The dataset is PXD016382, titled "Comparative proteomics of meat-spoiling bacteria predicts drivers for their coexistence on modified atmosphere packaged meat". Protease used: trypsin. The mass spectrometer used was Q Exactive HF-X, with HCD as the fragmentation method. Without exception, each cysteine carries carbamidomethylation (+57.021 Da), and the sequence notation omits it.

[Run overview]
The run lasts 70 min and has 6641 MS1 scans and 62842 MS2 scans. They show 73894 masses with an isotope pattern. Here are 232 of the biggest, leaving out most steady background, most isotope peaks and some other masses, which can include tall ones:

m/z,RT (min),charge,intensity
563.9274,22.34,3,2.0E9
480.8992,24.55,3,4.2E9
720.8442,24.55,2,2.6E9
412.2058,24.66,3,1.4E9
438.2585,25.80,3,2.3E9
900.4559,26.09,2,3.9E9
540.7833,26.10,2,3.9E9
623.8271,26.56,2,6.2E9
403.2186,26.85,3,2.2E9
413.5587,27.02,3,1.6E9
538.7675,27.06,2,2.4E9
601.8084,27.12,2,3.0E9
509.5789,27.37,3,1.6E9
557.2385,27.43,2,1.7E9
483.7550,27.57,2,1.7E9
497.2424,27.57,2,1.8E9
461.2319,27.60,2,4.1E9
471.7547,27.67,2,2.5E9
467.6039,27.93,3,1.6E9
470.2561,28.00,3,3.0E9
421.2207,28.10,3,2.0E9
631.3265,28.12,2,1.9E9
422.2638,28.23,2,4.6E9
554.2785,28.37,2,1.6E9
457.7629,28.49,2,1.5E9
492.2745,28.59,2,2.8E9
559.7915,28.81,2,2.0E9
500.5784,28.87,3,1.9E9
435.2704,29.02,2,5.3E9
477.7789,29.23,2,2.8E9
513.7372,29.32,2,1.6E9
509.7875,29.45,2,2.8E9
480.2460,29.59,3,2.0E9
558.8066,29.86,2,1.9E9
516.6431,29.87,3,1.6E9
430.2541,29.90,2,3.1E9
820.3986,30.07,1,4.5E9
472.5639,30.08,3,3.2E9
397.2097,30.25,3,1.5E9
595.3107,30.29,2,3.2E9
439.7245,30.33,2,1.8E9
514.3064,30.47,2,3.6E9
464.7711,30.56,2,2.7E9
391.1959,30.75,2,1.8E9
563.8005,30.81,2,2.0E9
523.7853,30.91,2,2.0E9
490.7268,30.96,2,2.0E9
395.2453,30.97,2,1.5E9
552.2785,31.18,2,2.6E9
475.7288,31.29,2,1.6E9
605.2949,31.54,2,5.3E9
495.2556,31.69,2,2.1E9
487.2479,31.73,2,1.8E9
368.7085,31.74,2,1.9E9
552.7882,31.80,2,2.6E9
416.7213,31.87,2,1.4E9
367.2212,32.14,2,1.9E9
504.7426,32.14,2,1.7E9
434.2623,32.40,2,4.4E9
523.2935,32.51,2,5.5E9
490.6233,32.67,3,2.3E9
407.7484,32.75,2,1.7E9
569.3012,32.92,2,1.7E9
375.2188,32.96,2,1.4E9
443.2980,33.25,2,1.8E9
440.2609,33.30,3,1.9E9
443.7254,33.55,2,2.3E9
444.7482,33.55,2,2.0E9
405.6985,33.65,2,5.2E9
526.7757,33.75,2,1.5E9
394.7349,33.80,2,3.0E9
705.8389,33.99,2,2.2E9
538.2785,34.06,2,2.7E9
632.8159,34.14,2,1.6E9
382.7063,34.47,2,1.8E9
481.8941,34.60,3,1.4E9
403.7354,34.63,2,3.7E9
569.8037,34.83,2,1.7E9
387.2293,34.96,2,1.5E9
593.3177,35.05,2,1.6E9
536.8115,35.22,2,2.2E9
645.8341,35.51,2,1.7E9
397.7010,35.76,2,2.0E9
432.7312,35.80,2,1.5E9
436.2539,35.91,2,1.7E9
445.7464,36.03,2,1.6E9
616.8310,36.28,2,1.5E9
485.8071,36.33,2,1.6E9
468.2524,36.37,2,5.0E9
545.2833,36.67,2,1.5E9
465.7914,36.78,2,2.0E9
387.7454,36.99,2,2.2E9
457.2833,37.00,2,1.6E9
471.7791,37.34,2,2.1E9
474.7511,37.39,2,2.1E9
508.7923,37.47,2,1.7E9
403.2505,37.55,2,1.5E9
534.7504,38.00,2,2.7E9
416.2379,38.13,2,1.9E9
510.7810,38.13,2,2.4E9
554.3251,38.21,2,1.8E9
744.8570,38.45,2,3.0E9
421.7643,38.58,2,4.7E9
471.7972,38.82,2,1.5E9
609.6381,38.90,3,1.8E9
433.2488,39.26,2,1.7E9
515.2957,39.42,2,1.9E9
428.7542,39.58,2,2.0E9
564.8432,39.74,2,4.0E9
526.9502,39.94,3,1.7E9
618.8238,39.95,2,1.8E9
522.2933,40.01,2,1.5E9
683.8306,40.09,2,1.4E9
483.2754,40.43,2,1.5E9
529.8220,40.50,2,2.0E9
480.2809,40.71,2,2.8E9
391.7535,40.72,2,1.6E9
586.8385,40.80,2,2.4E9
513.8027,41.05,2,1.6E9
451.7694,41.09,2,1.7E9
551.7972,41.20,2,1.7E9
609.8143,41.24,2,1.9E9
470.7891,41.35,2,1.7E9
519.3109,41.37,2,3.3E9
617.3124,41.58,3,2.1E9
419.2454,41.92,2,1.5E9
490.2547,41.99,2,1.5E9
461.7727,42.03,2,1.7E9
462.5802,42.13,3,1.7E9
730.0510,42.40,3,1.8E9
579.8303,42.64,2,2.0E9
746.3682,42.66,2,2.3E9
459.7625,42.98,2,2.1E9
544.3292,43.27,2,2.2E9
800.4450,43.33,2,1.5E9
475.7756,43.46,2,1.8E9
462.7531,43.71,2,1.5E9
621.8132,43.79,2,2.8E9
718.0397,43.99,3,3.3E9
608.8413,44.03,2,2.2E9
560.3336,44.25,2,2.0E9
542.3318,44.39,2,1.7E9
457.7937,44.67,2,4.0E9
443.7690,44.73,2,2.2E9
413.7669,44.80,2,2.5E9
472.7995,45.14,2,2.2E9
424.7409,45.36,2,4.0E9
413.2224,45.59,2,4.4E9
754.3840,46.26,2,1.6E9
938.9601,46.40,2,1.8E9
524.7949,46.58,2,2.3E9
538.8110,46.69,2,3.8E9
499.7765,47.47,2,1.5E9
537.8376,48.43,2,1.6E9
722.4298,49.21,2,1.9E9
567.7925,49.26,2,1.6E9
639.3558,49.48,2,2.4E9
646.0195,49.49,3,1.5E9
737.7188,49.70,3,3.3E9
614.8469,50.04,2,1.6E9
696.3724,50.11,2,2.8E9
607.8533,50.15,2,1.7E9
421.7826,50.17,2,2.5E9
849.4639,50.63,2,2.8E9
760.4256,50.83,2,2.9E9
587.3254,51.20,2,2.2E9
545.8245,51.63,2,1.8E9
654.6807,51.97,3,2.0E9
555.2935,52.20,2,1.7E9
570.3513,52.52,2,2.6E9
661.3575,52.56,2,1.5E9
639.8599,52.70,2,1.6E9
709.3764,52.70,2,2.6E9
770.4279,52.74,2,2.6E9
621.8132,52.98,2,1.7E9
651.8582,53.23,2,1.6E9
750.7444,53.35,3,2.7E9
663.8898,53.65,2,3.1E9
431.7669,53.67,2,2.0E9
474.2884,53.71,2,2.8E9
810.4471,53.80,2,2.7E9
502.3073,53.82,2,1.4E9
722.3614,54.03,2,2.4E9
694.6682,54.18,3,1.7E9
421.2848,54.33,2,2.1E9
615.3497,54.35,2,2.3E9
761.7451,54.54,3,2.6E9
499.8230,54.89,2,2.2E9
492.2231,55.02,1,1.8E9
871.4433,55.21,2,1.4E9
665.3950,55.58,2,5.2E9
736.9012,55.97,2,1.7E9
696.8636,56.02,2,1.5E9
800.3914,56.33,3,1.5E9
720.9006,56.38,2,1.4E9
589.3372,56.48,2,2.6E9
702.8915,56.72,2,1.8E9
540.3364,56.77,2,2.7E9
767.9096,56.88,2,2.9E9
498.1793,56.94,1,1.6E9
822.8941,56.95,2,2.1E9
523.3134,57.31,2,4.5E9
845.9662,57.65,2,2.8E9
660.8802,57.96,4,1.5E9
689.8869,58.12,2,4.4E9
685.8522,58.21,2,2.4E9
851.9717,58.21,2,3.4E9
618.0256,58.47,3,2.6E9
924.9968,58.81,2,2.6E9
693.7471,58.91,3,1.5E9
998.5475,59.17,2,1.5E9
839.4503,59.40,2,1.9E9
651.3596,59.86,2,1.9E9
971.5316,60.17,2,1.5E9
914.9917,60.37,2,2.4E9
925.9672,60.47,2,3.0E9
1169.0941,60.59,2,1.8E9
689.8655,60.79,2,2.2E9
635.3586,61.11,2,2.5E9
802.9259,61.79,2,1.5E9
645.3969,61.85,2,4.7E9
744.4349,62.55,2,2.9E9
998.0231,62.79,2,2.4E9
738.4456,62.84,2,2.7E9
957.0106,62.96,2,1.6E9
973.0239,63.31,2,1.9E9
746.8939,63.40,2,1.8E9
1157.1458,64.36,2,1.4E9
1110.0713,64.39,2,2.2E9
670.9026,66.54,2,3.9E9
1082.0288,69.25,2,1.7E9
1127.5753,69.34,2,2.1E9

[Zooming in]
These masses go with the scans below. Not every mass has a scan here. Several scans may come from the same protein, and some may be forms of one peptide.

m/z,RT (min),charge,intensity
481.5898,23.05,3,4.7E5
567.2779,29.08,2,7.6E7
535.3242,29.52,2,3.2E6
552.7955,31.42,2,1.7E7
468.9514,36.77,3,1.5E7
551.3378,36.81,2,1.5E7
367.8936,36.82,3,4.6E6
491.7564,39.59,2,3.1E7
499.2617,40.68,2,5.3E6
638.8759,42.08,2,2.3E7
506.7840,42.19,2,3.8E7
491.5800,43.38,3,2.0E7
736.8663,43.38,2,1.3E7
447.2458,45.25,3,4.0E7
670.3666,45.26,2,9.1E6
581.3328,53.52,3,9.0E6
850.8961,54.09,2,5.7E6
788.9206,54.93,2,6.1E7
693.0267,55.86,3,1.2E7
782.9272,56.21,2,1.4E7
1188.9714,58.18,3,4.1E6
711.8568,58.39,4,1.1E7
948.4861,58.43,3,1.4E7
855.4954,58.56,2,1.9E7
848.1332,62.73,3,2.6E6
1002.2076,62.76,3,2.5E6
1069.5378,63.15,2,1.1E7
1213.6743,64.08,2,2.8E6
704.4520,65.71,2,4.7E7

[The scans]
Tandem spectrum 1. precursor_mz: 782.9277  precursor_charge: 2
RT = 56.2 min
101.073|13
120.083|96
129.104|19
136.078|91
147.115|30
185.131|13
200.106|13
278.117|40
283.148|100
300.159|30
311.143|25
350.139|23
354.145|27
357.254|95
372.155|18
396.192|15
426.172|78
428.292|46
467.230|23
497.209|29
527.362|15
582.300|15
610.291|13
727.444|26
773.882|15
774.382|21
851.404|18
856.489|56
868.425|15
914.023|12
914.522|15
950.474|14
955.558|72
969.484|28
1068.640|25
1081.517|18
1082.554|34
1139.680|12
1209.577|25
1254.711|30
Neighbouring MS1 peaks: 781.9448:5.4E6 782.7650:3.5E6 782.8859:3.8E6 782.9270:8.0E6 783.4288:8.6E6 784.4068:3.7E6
Rank 1: FYDALVEAEVAPLK
Estimated confidence: 99%
Close rivals: none
Peak labels: 147.115 -> y1 | 357.254 -> y3 | 428.292 -> y4 | 527.362 -> y5 | 727.444 -> y7 | 856.489 -> y8 | 955.558 -> y9 | 1068.640 -> y10 | 1139.680 -> y11 | 1254.711 -> y12 | 311.143 -> b2 | 426.172 -> b3 | 497.209 -> b4 | 610.291 -> b5 | 129.104 -> y1-H2O | 283.148 -> a2 | 582.300 -> a5 | 185.131 -> AL internal | 300.159 -> DAL internal | 350.139 -> YDA internal | 120.083 -> imm(F) | 136.078 -> imm(Y)
Apparently also in the isolation window: QAGVGAMVMSEISER (2+, m/z 782.89): 200.106 -> b2 | 851.404 -> y7 | 950.474 -> y8 | 1081.517 -> y9 | 1209.577 -> y11

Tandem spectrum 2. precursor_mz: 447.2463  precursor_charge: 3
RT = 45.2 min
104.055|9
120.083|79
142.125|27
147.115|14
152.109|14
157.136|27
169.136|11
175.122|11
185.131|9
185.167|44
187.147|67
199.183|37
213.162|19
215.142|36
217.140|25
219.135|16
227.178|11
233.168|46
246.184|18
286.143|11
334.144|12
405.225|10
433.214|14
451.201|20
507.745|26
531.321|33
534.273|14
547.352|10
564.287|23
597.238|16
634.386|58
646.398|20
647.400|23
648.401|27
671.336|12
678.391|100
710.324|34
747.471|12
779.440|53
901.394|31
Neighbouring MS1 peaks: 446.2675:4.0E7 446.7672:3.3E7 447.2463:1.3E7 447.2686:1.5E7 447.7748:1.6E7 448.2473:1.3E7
Rank 1: VLLIDDHEMVR
Estimated confidence: 99%
Close rivals: none
Peak labels: 175.122 -> y1 | 534.273 -> y4 | 671.336 -> y5 | 901.394 -> y7 | 451.201 -> y7++ | 507.745 -> y8++ | 564.287 -> y9++ | 213.162 -> b2 | 185.167 -> a2 | 104.055 -> imm(M)

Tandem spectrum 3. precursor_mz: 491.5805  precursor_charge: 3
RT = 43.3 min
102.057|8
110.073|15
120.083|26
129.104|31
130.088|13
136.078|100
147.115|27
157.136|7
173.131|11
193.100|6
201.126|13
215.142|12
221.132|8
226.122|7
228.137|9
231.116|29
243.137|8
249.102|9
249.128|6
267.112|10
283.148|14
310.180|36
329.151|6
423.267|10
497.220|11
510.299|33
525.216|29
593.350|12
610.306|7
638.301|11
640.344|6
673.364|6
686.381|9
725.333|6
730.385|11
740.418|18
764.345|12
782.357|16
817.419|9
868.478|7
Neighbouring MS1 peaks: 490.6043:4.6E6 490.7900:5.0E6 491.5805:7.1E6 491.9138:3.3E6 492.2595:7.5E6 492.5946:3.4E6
Rank 1: EFEHISGYSLYK
Estimated confidence: 99%
Close rivals: none
Peak labels: 147.115 -> y1 | 310.180 -> y2 | 423.267 -> y3 | 510.299 -> y4 | 673.364 -> y5 | 730.385 -> y6 | 817.419 -> y7 | 129.104 -> y1-H2O | 130.088 -> y1-NH3 | 525.216 -> b4-H2O | 638.301 -> b5-H2O | 725.333 -> b6-H2O | 782.357 -> b7-H2O | 102.057 -> a1 | 249.128 -> a2 | 173.131 -> IS-CO internal | 201.126 -> IS internal | 249.102 -> EH-H2O internal | 267.112 -> EH internal | 110.073 -> imm(H) | 120.083 -> imm(F) | 136.078 -> imm(Y)

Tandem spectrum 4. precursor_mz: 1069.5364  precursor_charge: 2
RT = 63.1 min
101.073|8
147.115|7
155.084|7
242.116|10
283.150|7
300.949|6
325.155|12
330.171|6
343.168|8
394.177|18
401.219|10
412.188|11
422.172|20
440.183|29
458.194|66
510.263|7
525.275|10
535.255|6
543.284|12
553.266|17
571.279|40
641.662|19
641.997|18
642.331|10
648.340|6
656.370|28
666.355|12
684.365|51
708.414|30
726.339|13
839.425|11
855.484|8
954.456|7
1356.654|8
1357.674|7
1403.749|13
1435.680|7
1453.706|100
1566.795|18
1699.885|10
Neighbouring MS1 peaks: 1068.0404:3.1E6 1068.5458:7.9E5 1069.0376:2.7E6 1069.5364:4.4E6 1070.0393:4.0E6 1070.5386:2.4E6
Rank 1: YFQPMNANFGLFPPLPER
Estimated confidence: 60%
Close rivals: something else - 40%
Peak labels: 401.219 -> y3 | 708.414 -> y6 | 855.484 -> y7 | 1699.885 -> y15 | 422.172 -> b3-NH3

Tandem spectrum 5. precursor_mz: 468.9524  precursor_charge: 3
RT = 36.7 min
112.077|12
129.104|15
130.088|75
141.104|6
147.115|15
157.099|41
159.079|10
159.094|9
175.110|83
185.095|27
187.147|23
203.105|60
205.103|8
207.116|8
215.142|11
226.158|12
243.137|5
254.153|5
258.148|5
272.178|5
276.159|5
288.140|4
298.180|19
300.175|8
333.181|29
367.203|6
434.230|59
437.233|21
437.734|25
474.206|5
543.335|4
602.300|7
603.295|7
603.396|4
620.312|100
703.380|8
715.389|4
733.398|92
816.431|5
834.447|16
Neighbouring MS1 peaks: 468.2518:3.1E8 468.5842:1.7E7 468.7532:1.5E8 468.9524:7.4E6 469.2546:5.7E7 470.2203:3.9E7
Rank 1: KVVYLVQATNAAK
Estimated confidence: 65%
Close rivals: something else - 35%
Peak labels: 147.115 -> y1 | 703.380 -> y7 | 603.396 -> b5 | 130.088 -> y1-NH3

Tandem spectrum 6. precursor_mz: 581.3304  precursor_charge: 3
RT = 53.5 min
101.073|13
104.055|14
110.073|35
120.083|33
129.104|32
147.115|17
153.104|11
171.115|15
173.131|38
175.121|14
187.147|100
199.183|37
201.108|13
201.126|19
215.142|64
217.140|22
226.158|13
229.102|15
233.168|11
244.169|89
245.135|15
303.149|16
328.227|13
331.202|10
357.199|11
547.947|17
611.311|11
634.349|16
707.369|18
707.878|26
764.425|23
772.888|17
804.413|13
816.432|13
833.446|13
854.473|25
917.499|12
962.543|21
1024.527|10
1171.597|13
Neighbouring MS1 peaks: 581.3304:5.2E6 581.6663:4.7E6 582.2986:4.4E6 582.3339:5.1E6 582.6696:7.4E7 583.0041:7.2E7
Rank 1: TLLFGPMKPVGLEDPK
Estimated confidence: 90%
Close rivals: none
Peak labels: 147.115 -> y1 | 244.169 -> y2 | 854.473 -> y8 | 634.349 -> y12++ | 707.878 -> y13++ | 764.425 -> y14++ | 215.142 -> b2 | 328.227 -> b3 | 129.104 -> y1-H2O | 226.158 -> y2-H2O | 187.147 -> a2 | 171.115 -> GL internal | 201.108 -> PM-CO internal | 229.102 -> PM internal | 357.199 -> PMK internal | 611.311 -> PVGLED internal | 104.055 -> imm(M) | 120.083 -> imm(F)

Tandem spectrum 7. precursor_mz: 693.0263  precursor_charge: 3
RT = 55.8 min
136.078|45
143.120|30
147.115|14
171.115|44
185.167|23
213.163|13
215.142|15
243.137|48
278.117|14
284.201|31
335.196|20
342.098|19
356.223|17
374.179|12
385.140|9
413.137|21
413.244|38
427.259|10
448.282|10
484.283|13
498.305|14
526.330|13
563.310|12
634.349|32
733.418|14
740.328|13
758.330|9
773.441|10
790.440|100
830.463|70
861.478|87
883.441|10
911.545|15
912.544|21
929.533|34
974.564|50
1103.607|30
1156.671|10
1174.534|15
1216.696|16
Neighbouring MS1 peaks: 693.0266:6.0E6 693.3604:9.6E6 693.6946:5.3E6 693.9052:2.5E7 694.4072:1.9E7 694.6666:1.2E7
Rank 1: QDDAAGSLYNLVGFQTHLK
Estimated confidence: 90%
Close rivals: none
Peak labels: 147.115 -> y1 | 498.305 -> y4 | 773.441 -> y6 | 830.463 -> y7 | 929.533 -> y8 | 1156.671 -> y10 | 342.098 -> b3-NH3 | 413.137 -> b4-NH3 | 740.328 -> b8-H2O | 136.078 -> imm(Y)
Apparently also in the isolation window: AVLELAGVADITSK (2+, m/z 693.90): 171.115 -> b2 | 284.201 -> b3 | 335.196 -> y3 | 413.244 -> b4 | 448.282 -> y4 | 526.330 -> b5 | 563.310 -> y5 | 634.349 -> y6 | 733.418 -> y7 | 790.440 -> y8 | 861.478 -> y9 | 974.564 -> y10 | 1103.607 -> y11 | 1216.696 -> y12

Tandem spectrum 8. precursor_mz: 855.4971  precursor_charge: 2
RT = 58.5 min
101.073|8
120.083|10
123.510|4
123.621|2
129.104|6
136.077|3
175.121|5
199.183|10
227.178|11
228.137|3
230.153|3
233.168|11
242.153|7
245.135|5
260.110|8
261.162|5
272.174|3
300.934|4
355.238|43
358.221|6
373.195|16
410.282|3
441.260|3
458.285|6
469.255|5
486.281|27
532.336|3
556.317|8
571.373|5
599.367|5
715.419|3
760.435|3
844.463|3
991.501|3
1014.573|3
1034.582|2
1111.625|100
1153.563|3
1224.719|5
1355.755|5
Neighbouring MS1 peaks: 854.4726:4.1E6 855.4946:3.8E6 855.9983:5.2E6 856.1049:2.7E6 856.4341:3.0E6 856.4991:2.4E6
Rank 1: ILQMIPGLEQAEIVR
Estimated confidence: 99%
Close rivals: none
Peak labels: 175.121 -> y1 | 715.419 -> y6 | 844.463 -> y7 | 1014.573 -> y9 | 1111.625 -> y10 | 556.317 -> y10++ | 1224.719 -> y11 | 1355.755 -> y12 | 227.178 -> b2 | 355.238 -> b3 | 486.281 -> b4 | 599.367 -> b5 | 469.255 -> b4-NH3 | 199.183 -> a2 | 458.285 -> a4 | 571.373 -> a5 | 242.153 -> LQ internal | 245.135 -> MI internal | 260.110 -> QM internal | 373.195 -> LQM internal | 101.073 -> imm(Q)

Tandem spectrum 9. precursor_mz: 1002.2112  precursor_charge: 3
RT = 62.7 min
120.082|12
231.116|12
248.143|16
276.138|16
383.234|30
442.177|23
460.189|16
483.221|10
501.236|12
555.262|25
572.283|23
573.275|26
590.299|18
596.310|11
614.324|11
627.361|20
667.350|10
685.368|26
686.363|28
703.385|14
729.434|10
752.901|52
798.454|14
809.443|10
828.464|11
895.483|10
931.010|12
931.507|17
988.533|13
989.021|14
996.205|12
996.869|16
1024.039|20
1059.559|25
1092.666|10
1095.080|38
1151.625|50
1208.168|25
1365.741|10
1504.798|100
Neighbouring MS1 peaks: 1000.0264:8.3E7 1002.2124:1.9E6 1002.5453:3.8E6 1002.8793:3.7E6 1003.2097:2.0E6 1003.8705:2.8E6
Rank 1: QFNSLIIAAADATAIPAGGALAVDRDTFSK
Estimated confidence: 90%
Close rivals: none
Peak labels: 1151.625 -> y10 | 1504.798 -> y15 | 752.901 -> y15++ | 809.443 -> y16++ | 895.483 -> y18++ | 931.010 -> y19++ | 1024.039 -> y21++ | 1059.559 -> y22++ | 1095.080 -> y23++ | 1208.168 -> y25++ | 276.138 -> b2 | 590.299 -> b5 | 703.385 -> b6 | 460.189 -> b4-NH3 | 572.283 -> b5-H2O | 573.275 -> b5-NH3 | 685.368 -> b6-H2O | 686.363 -> b6-NH3 | 798.454 -> b7-H2O | 248.143 -> a2 | 996.205 -> precursor-H2O+++ | 383.234 -> TAIP internal | 120.082 -> imm(F) | 931.507 -> y19++ isotope

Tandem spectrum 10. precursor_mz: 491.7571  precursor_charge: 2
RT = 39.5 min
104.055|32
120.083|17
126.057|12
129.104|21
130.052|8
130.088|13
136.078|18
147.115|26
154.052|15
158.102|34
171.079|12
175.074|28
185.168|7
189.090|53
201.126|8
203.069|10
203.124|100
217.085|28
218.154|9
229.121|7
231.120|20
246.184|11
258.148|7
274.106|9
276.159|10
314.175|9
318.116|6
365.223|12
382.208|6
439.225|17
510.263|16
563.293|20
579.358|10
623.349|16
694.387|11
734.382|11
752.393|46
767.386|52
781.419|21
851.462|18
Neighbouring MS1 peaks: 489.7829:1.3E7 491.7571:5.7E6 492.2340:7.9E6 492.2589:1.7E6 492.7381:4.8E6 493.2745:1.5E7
Rank 1: MVELAYEK
Estimated confidence: 99%
Close rivals: none
Peak labels: 147.115 -> y1 | 276.159 -> y2 | 439.225 -> y3 | 510.263 -> y4 | 623.349 -> y5 | 752.393 -> y6 | 851.462 -> y7 | 231.120 -> b2 | 129.104 -> y1-H2O | 130.088 -> y1-NH3 | 258.148 -> y2-H2O | 734.382 -> y6-H2O | 203.124 -> a2 | 201.126 -> VE-CO internal | 229.121 -> VE internal | 314.175 -> ELA internal | 104.055 -> imm(M) | 136.078 -> imm(Y)
Apparently also in the isolation window: DSSDTLFAK (2+, m/z 492.24): 203.069 -> b2 | 218.154 -> y2 | 365.223 -> y3 | 579.358 -> y5 | 694.387 -> y6 | 781.419 -> y7

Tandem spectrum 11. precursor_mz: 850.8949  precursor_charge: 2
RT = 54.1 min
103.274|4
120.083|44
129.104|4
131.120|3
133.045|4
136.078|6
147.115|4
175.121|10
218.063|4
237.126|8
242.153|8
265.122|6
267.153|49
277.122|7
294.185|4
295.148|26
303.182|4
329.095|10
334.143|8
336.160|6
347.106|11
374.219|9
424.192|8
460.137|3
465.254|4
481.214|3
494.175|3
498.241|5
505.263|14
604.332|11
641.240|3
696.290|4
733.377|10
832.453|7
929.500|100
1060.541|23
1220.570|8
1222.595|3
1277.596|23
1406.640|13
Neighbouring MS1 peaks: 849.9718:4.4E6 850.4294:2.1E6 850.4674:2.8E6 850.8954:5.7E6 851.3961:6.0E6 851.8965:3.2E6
Rank 1: FFEGCMPVEVMAQR
Estimated confidence: 99%
Close rivals: none
Peak labels: 175.121 -> y1 | 303.182 -> y2 | 374.219 -> y3 | 505.263 -> y4 | 604.332 -> y5 | 733.377 -> y6 | 832.453 -> y7 | 929.500 -> y8 | 465.254 -> y8++ | 1060.541 -> y9 | 1220.570 -> y10 | 1277.596 -> y11 | 1406.640 -> y12 | 295.148 -> b2 | 424.192 -> b3 | 481.214 -> b4 | 267.153 -> a2 | 218.063 -> GC internal | 277.122 -> FE internal | 329.095 -> EGC-H2O internal | 334.143 -> FEG internal | 347.106 -> EGC internal | 494.175 -> FEGC internal | 120.083 -> imm(F) | 133.045 -> imm(C(cam))

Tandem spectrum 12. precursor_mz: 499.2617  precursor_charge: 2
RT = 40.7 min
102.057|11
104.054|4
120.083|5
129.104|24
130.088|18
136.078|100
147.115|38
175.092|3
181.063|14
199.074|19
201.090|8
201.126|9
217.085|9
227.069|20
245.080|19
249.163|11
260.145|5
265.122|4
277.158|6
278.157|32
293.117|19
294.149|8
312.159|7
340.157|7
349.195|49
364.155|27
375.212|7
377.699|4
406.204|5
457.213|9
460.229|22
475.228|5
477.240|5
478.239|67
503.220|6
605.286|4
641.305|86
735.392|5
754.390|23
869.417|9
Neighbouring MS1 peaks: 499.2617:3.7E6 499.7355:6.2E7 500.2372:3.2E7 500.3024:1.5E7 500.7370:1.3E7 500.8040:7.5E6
Rank 1: VDIAMYSAK
Estimated confidence: 60%
Close rivals: ATAIEAYMK - 10%; something else - 30%
More than one peptide fits the precursor and some of the fragments.
Peak labels for the leading candidate: 147.115 -> y1 | 130.088 -> y1-NH3 | 201.126 -> y2-NH3 | 104.054 -> imm(M) | 136.078 -> imm(Y)

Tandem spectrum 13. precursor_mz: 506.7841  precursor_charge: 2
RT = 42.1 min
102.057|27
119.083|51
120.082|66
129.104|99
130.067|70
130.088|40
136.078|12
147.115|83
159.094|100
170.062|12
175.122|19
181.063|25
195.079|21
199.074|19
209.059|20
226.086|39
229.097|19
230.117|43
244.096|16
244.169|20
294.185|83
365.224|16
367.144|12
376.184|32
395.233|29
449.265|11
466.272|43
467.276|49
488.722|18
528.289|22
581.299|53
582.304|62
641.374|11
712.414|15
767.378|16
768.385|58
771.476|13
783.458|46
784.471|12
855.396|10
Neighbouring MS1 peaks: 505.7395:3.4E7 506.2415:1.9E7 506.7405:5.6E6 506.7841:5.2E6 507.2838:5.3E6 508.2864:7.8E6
Rank 1: TQAAIYAFK
Estimated confidence: 99%
Close rivals: none
Peak labels: 147.115 -> y1 | 294.185 -> y2 | 365.224 -> y3 | 528.289 -> y4 | 641.374 -> y5 | 712.414 -> y6 | 783.458 -> y7 | 230.117 -> b2 | 129.104 -> y1-H2O | 130.088 -> y1-NH3 | 120.082 -> imm(F) | 136.078 -> imm(Y)

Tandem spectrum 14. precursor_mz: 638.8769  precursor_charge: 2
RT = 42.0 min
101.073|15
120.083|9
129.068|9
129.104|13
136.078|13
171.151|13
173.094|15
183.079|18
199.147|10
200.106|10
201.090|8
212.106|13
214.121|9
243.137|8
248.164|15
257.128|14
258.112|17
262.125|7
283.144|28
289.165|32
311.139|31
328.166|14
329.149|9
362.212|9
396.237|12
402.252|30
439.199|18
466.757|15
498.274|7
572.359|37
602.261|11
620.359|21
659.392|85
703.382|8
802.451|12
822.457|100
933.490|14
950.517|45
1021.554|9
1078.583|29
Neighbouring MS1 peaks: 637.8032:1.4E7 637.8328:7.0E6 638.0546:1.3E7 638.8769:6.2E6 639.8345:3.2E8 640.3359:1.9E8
Rank 1: VVYLVQATNAAK
Estimated confidence: 90%
Close rivals: none
Peak labels: 703.382 -> y7 | 802.451 -> y8 | 199.147 -> b2 | 362.212 -> b3 | 129.104 -> y1-H2O | 171.151 -> a2 | 101.073 -> imm(Q) | 136.078 -> imm(Y)
Apparently also in the isolation window: EAGAQYSGILGGR (2+, m/z 639.83): 201.090 -> b2 | 258.112 -> b3 | 289.165 -> y3 | 329.149 -> b4 | 402.252 -> y4 | 572.359 -> y6 | 659.392 -> y7 | 822.457 -> y8 | 950.517 -> y9 | 1021.554 -> y10 | 1078.583 -> y11

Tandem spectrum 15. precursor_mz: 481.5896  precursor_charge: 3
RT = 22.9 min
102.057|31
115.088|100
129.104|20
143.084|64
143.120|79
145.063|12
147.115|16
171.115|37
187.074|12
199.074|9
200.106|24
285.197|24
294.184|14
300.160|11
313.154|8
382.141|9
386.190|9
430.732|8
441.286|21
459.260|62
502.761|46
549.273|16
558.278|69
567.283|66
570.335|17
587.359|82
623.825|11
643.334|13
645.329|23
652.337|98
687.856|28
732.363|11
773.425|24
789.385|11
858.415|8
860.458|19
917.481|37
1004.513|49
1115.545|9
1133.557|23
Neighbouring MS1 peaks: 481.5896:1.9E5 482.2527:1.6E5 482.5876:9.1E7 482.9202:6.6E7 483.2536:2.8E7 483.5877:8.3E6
Rank 1: not identified

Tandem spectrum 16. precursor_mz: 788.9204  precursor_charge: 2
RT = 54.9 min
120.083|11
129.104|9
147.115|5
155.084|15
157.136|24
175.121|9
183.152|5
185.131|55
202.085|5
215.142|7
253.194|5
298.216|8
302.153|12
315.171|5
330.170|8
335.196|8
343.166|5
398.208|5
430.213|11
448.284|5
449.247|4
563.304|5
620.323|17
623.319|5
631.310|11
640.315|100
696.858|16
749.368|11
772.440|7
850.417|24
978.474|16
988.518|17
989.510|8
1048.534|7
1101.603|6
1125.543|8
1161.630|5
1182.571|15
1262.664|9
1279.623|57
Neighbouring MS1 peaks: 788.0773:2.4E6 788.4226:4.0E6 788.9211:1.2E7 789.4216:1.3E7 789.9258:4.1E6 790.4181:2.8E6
Rank 1: ALLPGFQTEGTWTR
Estimated confidence: 99%
Close rivals: none
Peak labels: 175.121 -> y1 | 563.304 -> y4 | 620.323 -> y5 | 749.368 -> y6 | 850.417 -> y7 | 978.474 -> y8 | 1125.543 -> y9 | 1182.571 -> y10 | 1279.623 -> y11 | 640.315 -> y11++ | 696.858 -> y12++ | 185.131 -> b2 | 298.216 -> b3 | 631.310 -> y11-H2O++ | 157.136 -> a2 | 155.084 -> PG internal | 302.153 -> PGF internal | 430.213 -> PGFQ internal | 120.083 -> imm(F)

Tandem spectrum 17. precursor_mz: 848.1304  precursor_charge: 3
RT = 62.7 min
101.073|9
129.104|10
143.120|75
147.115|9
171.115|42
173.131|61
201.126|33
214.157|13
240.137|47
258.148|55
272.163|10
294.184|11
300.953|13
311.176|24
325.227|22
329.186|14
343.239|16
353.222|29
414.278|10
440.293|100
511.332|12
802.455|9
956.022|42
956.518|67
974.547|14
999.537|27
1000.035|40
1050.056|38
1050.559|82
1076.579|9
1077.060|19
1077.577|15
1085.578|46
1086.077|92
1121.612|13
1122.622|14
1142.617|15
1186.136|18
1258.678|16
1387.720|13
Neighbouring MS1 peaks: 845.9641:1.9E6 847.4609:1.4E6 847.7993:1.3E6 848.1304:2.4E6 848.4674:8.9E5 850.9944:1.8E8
Rank 1: GISIATSPAELLEHFTAYQAPPVK at M+2
Estimated confidence: 99%
Close rivals: none
Peak labels: 147.115 -> y1 | 343.239 -> y3 | 440.293 -> y4 | 511.332 -> y5 | 802.455 -> y7 | 974.547 -> y9 | 1121.612 -> y10 | 1258.678 -> y11 | 1387.720 -> y12 | 956.022 -> y17++ | 999.537 -> y18++ | 1050.056 -> y19++ | 1085.578 -> y20++ | 171.115 -> b2 | 258.148 -> b3 | 129.104 -> y1-H2O | 325.227 -> y3-H2O | 1076.579 -> y20-H2O++ | 1077.060 -> y20-NH3++ | 240.137 -> b3-H2O | 353.222 -> b4-H2O | 143.120 -> a2 | 173.131 -> IS-CO internal | 201.126 -> IS internal | 272.163 -> SIA internal | 294.184 -> PPV internal | 101.073 -> imm(Q) | 956.518 -> y17++ isotope | 1000.035 -> y18++ isotope | 1050.559 -> y19++ isotope | 1086.077 -> y20++ isotope | 1122.622 -> y10 isotope

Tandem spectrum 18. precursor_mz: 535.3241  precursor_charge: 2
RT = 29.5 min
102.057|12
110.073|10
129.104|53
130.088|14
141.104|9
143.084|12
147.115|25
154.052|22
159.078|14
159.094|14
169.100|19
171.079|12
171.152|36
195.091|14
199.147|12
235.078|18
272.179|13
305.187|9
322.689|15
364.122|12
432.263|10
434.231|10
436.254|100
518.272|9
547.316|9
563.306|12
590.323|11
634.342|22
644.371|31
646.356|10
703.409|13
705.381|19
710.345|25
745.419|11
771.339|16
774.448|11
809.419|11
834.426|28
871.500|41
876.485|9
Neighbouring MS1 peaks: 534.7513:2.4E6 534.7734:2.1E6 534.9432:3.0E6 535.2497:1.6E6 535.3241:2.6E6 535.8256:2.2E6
Rank 1: VVPAIGEEKK
Estimated confidence: 95%
Close rivals: none
Peak labels: 147.115 -> y1 | 590.323 -> y5 | 703.409 -> y6 | 774.448 -> y7 | 871.500 -> y8 | 436.254 -> y8++ | 199.147 -> b2 | 129.104 -> y1-H2O | 130.088 -> y1-NH3 | 171.152 -> a2 | 102.057 -> imm(E)

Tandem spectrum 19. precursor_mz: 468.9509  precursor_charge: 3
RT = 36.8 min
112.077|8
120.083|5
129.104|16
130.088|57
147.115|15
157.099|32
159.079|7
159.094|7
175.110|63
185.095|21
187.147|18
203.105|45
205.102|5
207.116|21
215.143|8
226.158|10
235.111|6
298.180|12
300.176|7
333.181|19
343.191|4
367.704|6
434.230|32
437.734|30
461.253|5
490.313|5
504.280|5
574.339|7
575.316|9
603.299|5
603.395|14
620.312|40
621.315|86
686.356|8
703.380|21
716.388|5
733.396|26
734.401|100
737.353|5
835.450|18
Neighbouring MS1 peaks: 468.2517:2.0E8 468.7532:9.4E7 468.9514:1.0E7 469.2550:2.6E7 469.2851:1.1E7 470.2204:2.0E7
Rank 1: KVVYLVQATNAAK
Estimated confidence: 90%
Close rivals: none
Peak labels: 147.115 -> y1 | 504.280 -> y5 | 575.316 -> y6 | 703.380 -> y7 | 490.313 -> b4 | 603.395 -> b5 | 129.104 -> y1-H2O | 130.088 -> y1-NH3 | 686.356 -> y7-NH3 | 343.191 -> y7-H2O++
Apparently also in the isolation window: TTIWTGEK (2+, m/z 468.25): 203.105 -> b2 | 333.181 -> y3 | 434.230 -> y4 | 620.312 -> y5 | 733.396 -> y6

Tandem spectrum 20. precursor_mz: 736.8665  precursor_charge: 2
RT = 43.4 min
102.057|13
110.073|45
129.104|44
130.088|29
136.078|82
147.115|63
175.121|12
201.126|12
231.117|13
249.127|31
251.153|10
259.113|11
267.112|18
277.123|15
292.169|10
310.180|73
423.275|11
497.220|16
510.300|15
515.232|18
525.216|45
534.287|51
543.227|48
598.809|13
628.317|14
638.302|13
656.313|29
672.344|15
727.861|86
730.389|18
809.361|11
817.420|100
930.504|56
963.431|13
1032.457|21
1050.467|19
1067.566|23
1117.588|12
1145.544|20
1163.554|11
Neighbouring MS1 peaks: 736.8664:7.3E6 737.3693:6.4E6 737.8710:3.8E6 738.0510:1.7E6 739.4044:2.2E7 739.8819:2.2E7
Same neutral mass as scan 3, at another charge and at about the same time. Shared peaks include scan 3's y1, y2, y4, y6 and y7.
Rank 1: EFEHISGYSLYK
Estimated confidence: 99%
Close rivals: none
Peak labels: 147.115 -> y1 | 310.180 -> y2 | 510.300 -> y4 | 730.389 -> y6 | 817.420 -> y7 | 930.504 -> y8 | 1067.566 -> y9 | 534.287 -> y9++ | 598.809 -> y10++ | 672.344 -> y11++ | 277.123 -> b2 | 543.227 -> b4 | 656.313 -> b5 | 963.431 -> b8 | 1050.467 -> b9 | 1163.554 -> b10 | 129.104 -> y1-H2O | 130.088 -> y1-NH3 | 292.169 -> y2-H2O | 259.113 -> b2-H2O | 525.216 -> b4-H2O | 638.302 -> b5-H2O | 1032.457 -> b9-H2O | 1145.544 -> b10-H2O | 102.057 -> a1 | 249.127 -> a2 | 515.232 -> a4 | 628.317 -> a5 | 727.861 -> precursor-H2O++ | 201.126 -> IS internal | 251.153 -> HI internal | 267.112 -> EH internal | 110.073 -> imm(H) | 136.078 -> imm(Y)

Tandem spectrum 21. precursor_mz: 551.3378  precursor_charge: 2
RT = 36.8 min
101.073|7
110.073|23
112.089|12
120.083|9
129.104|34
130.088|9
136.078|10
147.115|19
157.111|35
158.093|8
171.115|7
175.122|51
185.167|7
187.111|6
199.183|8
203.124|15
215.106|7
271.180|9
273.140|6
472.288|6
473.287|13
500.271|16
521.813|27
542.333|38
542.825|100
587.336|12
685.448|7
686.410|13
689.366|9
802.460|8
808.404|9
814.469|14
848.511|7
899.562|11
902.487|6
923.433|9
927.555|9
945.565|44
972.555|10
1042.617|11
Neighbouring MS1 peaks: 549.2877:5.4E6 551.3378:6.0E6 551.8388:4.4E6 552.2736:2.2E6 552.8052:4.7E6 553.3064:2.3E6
Rank 1: RPYAVVQLR
Estimated confidence: 99%
Close rivals: none
Peak labels: 175.122 -> y1 | 685.448 -> y6 | 848.511 -> y7 | 945.565 -> y8 | 473.287 -> y8++ | 587.336 -> b5 | 686.410 -> b6 | 814.469 -> b7 | 927.555 -> b8 | 157.111 -> y1-H2O | 158.093 -> y1-NH3 | 271.180 -> y2-NH3 | 899.562 -> a8 | 542.333 -> precursor-H2O++ | 542.825 -> precursor-NH3++ | 171.115 -> AV internal | 101.073 -> imm(Q) | 112.089 -> imm(R-NH3) | 136.078 -> imm(Y)

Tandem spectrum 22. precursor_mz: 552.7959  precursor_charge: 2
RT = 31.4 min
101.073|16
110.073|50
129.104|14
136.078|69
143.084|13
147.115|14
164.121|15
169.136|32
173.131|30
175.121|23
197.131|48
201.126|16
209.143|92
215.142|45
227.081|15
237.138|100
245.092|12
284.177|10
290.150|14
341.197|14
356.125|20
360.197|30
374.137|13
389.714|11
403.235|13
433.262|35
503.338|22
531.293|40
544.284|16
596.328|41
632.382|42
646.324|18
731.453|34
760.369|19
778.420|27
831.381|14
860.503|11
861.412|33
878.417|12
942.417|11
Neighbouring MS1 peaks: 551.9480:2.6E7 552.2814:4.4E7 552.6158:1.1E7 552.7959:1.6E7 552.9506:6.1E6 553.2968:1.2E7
Rank 1: no peptide assigned

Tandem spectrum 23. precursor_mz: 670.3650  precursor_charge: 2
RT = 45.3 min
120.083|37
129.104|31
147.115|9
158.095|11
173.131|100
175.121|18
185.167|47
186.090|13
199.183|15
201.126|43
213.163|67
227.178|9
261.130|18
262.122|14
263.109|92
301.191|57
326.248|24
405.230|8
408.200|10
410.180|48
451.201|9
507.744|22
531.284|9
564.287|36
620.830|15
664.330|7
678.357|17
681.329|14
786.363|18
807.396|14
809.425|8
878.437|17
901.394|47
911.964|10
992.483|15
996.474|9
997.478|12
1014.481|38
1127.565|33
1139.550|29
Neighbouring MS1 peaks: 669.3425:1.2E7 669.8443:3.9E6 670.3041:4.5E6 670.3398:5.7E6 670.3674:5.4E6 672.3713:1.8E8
The same neutral mass as scan 2, at another charge and at about the same time. The peaks in common include scan 2's b2, y1, y7, y7++, y8++ and y9++.
Rank 1: VLLIDDHEMVR
Estimated confidence: 99%
Close rivals: none
Peak labels: 175.121 -> y1 | 405.230 -> y3 | 786.363 -> y6 | 901.394 -> y7 | 451.201 -> y7++ | 1014.481 -> y8 | 507.744 -> y8++ | 1127.565 -> y9 | 564.287 -> y9++ | 620.830 -> y10++ | 213.163 -> b2 | 326.248 -> b3 | 158.095 -> y1-NH3 | 996.474 -> y8-H2O | 185.167 -> a2 | 997.478 -> y8-H2O isotope
Apparently also in the isolation window: TVFNAEFTEPGK (2+, m/z 670.34): 147.115 -> y1 | 201.126 -> b2 | 301.191 -> y3 | 531.284 -> y5 | 678.357 -> y6 | 807.396 -> y7 | 878.437 -> y8 | 992.483 -> y9 | 1139.550 -> y10

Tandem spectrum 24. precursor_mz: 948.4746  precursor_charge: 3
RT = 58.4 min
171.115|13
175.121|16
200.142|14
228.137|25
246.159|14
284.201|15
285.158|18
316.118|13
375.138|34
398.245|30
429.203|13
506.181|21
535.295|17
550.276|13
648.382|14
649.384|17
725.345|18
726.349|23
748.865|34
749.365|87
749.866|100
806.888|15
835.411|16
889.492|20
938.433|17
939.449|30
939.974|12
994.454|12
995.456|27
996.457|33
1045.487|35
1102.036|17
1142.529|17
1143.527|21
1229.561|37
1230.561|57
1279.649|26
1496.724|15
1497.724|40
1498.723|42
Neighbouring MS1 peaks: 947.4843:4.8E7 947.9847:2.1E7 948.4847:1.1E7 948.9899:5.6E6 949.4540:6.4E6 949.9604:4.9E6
Rank 1: GEELLVLPTETTMGSMAHYITHADAR
Estimated confidence: 60%
Close rivals: something else - 40%
Peak labels: 175.121 -> y1 | 246.159 -> y2 | 1045.487 -> y19++ | 1102.036 -> y20++ | 316.118 -> b3 | 429.203 -> b4
Apparently also in the isolation window: DMQMIFQDPYASLNPK (2+, m/z 949.46): 375.138 -> b3 | 506.181 -> b4 | 889.492 -> y8 | 1279.649 -> y11

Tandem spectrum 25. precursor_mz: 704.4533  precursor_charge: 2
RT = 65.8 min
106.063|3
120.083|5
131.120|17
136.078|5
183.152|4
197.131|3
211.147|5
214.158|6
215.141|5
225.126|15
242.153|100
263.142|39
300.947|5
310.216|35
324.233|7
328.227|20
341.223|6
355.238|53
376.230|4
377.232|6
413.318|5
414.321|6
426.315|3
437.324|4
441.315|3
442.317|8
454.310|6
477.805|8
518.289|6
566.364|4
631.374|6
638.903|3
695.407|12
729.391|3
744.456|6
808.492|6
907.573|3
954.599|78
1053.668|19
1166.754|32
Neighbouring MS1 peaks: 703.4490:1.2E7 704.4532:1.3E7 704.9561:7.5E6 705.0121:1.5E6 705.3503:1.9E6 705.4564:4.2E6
Rank 1: IQIVPIIIEELK
Estimated confidence: 99%
Close rivals: none
Peak labels: 518.289 -> y4 | 631.374 -> y5 | 744.456 -> y6 | 954.599 -> y8 | 477.805 -> y8++ | 1053.668 -> y9 | 1166.754 -> y10 | 242.153 -> b2 | 355.238 -> b3 | 454.310 -> b4 | 638.903 -> y11-H2O++ | 225.126 -> b2-NH3 | 214.158 -> a2 | 426.315 -> a4 | 183.152 -> PI-CO internal | 197.131 -> VP internal | 211.147 -> PI internal | 310.216 -> IVP internal | 324.233 -> PII internal | 341.223 -> QIV internal | 566.364 -> PIIIE internal | 695.407 -> PIIIEE internal

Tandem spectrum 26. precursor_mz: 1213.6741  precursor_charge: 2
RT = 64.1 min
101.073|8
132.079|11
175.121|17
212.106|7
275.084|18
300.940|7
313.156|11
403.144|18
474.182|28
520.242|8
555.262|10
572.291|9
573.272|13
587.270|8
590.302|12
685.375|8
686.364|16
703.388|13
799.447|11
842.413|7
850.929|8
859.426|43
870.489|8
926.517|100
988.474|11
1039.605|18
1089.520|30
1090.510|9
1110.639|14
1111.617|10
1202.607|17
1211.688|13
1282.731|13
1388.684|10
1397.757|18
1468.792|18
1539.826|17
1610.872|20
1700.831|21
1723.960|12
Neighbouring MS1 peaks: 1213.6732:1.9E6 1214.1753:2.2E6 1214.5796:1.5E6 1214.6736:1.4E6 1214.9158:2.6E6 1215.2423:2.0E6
Against scan 9, this peptide measures about 578.28 Da lighter. Recurring here: scan 9's b5 and b6. Moved by the same mass: that scan's y15 to 926.517 (y10 here).
Rank 1: QFNSLIIAAADATAIPAGGALAVDR
Estimated confidence: 99%
Close rivals: none
Peak labels: 175.121 -> y1 | 926.517 -> y10 | 1039.605 -> y11 | 1110.639 -> y12 | 1211.688 -> y13 | 1282.731 -> y14 | 1397.757 -> y15 | 1468.792 -> y16 | 1539.826 -> y17 | 1610.872 -> y18 | 1723.960 -> y19 | 590.302 -> b5 | 703.388 -> b6 | 572.291 -> b5-H2O | 573.272 -> b5-NH3 | 685.375 -> b6-H2O | 686.364 -> b6-NH3 | 799.447 -> b7-NH3 | 870.489 -> b8-NH3 | 101.073 -> a1

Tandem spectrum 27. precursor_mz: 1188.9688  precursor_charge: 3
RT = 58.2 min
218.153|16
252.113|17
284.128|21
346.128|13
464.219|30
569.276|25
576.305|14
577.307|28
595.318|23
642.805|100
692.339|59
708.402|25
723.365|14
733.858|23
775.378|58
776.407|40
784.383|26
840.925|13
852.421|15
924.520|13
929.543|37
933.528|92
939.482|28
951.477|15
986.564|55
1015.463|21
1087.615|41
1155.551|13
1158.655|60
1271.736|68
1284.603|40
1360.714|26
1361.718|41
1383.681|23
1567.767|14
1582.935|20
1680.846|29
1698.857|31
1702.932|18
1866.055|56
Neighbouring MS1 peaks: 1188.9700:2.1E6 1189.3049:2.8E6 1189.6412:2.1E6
Rank 1: NHPNITVYSEEVTTLPEGPTIIATGPLTSEALAK at M+1
Estimated confidence: 90%
Close rivals: none
Peak labels: 218.153 -> y2 | 929.543 -> y9 | 986.564 -> y10 | 1087.615 -> y11 | 1158.655 -> y12 | 1271.736 -> y13 | 1582.935 -> y16 | 1866.055 -> y19 | 933.528 -> y19++ | 252.113 -> b2 | 939.482 -> b8 | 1155.551 -> b10 | 1284.603 -> b11 | 642.805 -> b11++ | 1383.681 -> b12 | 692.339 -> b12++ | 1698.857 -> b15 | 924.520 -> y19-H2O++ | 569.276 -> b10-H2O++ | 733.858 -> b13-H2O++ | 1567.767 -> b14-H2O | 784.383 -> b14-H2O++ | 1680.846 -> b15-H2O | 840.925 -> b15-H2O++ | 284.128 -> PEG internal | 346.128 -> SEE internal | 595.318 -> PEGPTI internal

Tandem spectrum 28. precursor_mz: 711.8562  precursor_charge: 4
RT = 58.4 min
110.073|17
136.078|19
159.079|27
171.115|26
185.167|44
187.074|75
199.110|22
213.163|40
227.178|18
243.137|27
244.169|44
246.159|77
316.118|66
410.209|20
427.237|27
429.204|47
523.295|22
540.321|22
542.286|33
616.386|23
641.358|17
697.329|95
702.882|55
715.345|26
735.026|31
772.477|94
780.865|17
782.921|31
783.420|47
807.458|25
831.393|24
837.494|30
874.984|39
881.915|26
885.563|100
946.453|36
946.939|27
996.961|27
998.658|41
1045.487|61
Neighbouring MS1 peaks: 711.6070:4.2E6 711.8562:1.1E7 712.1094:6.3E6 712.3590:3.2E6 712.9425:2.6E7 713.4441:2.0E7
Rank 1: GEELLVLPTETTMGSMAHYITHADAR at M+1
Estimated confidence: 99%
Close rivals: none
Peak labels: 246.159 -> y2 | 783.420 -> y7 | 715.345 -> y13++ | 780.865 -> y14++ | 831.393 -> y15++ | 881.915 -> y16++ | 996.961 -> y18++ | 1045.487 -> y19++ | 697.329 -> y19+++ | 735.026 -> y20+++ | 187.074 -> b2 | 316.118 -> b3 | 429.204 -> b4 | 542.286 -> b5 | 641.358 -> b6 | 159.079 -> a2 | 171.115 -> PT-CO internal | 185.167 -> LV-CO internal | 199.110 -> PT internal | 213.163 -> LV internal | 227.178 -> LL internal | 243.137 -> EL internal | 110.073 -> imm(H) | 136.078 -> imm(Y)

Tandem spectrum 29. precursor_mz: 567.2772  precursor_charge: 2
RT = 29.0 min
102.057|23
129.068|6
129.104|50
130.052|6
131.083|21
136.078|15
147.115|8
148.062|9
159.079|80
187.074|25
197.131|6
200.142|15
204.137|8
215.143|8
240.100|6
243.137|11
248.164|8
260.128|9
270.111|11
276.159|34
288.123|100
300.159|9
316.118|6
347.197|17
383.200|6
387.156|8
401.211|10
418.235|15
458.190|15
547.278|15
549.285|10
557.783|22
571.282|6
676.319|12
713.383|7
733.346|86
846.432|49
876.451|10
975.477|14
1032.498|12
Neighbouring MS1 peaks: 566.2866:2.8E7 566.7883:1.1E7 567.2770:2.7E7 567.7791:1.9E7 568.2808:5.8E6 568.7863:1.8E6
Rank 1: TGELGEEAAKE
Estimated confidence: 99%
Close rivals: none
Peak labels: 148.062 -> y1 | 276.159 -> y2 | 347.197 -> y3 | 418.235 -> y4 | 547.278 -> y5 | 676.319 -> y6 | 733.346 -> y7 | 846.432 -> y8 | 975.477 -> y9 | 1032.498 -> y10 | 159.079 -> b2 | 288.123 -> b3 | 401.211 -> b4 | 130.052 -> y1-H2O | 270.111 -> b3-H2O | 383.200 -> b4-H2O | 131.083 -> a2 | 260.128 -> a3 | 187.074 -> GE internal | 200.142 -> AK internal | 215.143 -> EL-CO internal | 243.137 -> EL internal | 300.159 -> GEL internal | 316.118 -> GEE internal | 387.156 -> GEEA internal | 102.057 -> imm(E)

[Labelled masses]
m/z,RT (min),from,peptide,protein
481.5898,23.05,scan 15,unlabelled,-
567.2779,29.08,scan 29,TGELGEEAAKE,"Phage major tail protein, TP901-1 family (A0AAW9K1I5)"
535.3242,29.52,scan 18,VVPAIGEEKK,UPF0223 protein RAK27_16765 (A0AAW9K9N3)
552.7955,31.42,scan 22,unlabelled,-
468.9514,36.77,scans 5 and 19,KVVYLVQATNAAK,"Phage major tail protein, TP901-1 family (A0AAW9K1I5)"
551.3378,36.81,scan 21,RPYAVVQLR,trmFO
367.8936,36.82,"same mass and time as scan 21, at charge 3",RPYAVVQLR,trmFO
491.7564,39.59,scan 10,MVELAYEK,UPF0223 protein RAK27_16765 (A0AAW9K9N3)
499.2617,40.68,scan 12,VDIAMYSAK (uncertain),"EAL domain-containing protein (A0AAW9KAH5), if the peptide is right"
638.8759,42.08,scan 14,VVYLVQATNAAK,"Phage major tail protein, TP901-1 family (A0AAW9K1I5)"
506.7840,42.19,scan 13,TQAAIYAFK,Response regulator transcription factor (A0AAW9JY79)
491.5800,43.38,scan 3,EFEHISGYSLYK,UPF0223 protein RAK27_16765 (A0AAW9K9N3)
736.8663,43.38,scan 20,EFEHISGYSLYK,UPF0223 protein RAK27_16765 (A0AAW9K9N3)
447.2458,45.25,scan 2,VLLIDDHEMVR,Response regulator transcription factor (A0AAW9JY79)
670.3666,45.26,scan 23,VLLIDDHEMVR,Response regulator transcription factor (A0AAW9JY79)
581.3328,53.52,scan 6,TLLFGPMKPVGLEDPK,trmFO
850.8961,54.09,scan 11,FFEGCMPVEVMAQR,trmFO
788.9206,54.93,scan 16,ALLPGFQTEGTWTR,"Phage major tail protein, TP901-1 family (A0AAW9K1I5)"
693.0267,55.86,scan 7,QDDAAGSLYNLVGFQTHLK,trmFO
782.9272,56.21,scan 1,FYDALVEAEVAPLK,trmFO
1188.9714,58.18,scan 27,NHPNITVYSEEVTTLPEGPTIIATGPLTSEALAK at M+1,trmFO
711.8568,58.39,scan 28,GEELLVLPTETTMGSMAHYITHADAR at M+1,trmFO
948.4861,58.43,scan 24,GEELLVLPTETTMGSMAHYITHADAR (uncertain),"trmFO, if the peptide is right"
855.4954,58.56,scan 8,ILQMIPGLEQAEIVR,trmFO
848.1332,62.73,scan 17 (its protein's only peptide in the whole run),GISIATSPAELLEHFTAYQAPPVK at M+2,Cytokinin riboside 5'-monophosphate phosphoribohydrolase (A0AAW9JW69) (rests on one peptide)
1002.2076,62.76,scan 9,QFNSLIIAAADATAIPAGGALAVDRDTFSK,trmFO
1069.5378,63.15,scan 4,YFQPMNANFGLFPPLPER (uncertain),"trmFO, if the peptide is right"
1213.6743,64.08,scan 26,QFNSLIIAAADATAIPAGGALAVDR,trmFO
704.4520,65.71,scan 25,IQIVPIIIEELK,EAL domain-containing protein (A0AAW9KAH5)

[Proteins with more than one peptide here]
- Scans 1, 6, 7, 8, 9, 11, 21, 26, 27 and 28: 10 peptides of Methylenetetrahydrofolate--tRNA-(uracil-5-)-methyltransferase TrmFO (trmFO, A0AAW9K9R8). These scans cover residues 76-105, 113-146, 203-216, 223-236, 240-255, 259-286, 293-307 and 367-392 of its 439 residues. Scans 4 and 24 may belong here too.
- Scans 2, 13 and 23: 2 peptides of Response regulator transcription factor (RAK27_16570, A0AAW9JY79). These scans cover residues 4-14 and 197-205 of its 210 residues.
- Scans 3, 10, 18 and 20: 3 peptides of UPF0223 protein RAK27_16765 (RAK27_16765, A0AAW9K9N3). These scans cover residues 27-34, 51-60 and 64-75 of its 90 residues.
- Scans 14, 16, 19 and 29: 4 peptides of Phage major tail protein, TP901-1 family (RAK27_06050, A0AAW9K1I5). These scans cover residues 10-22, 26-39 and 164-174 of its 174 residues. Scan 5 may belong here too.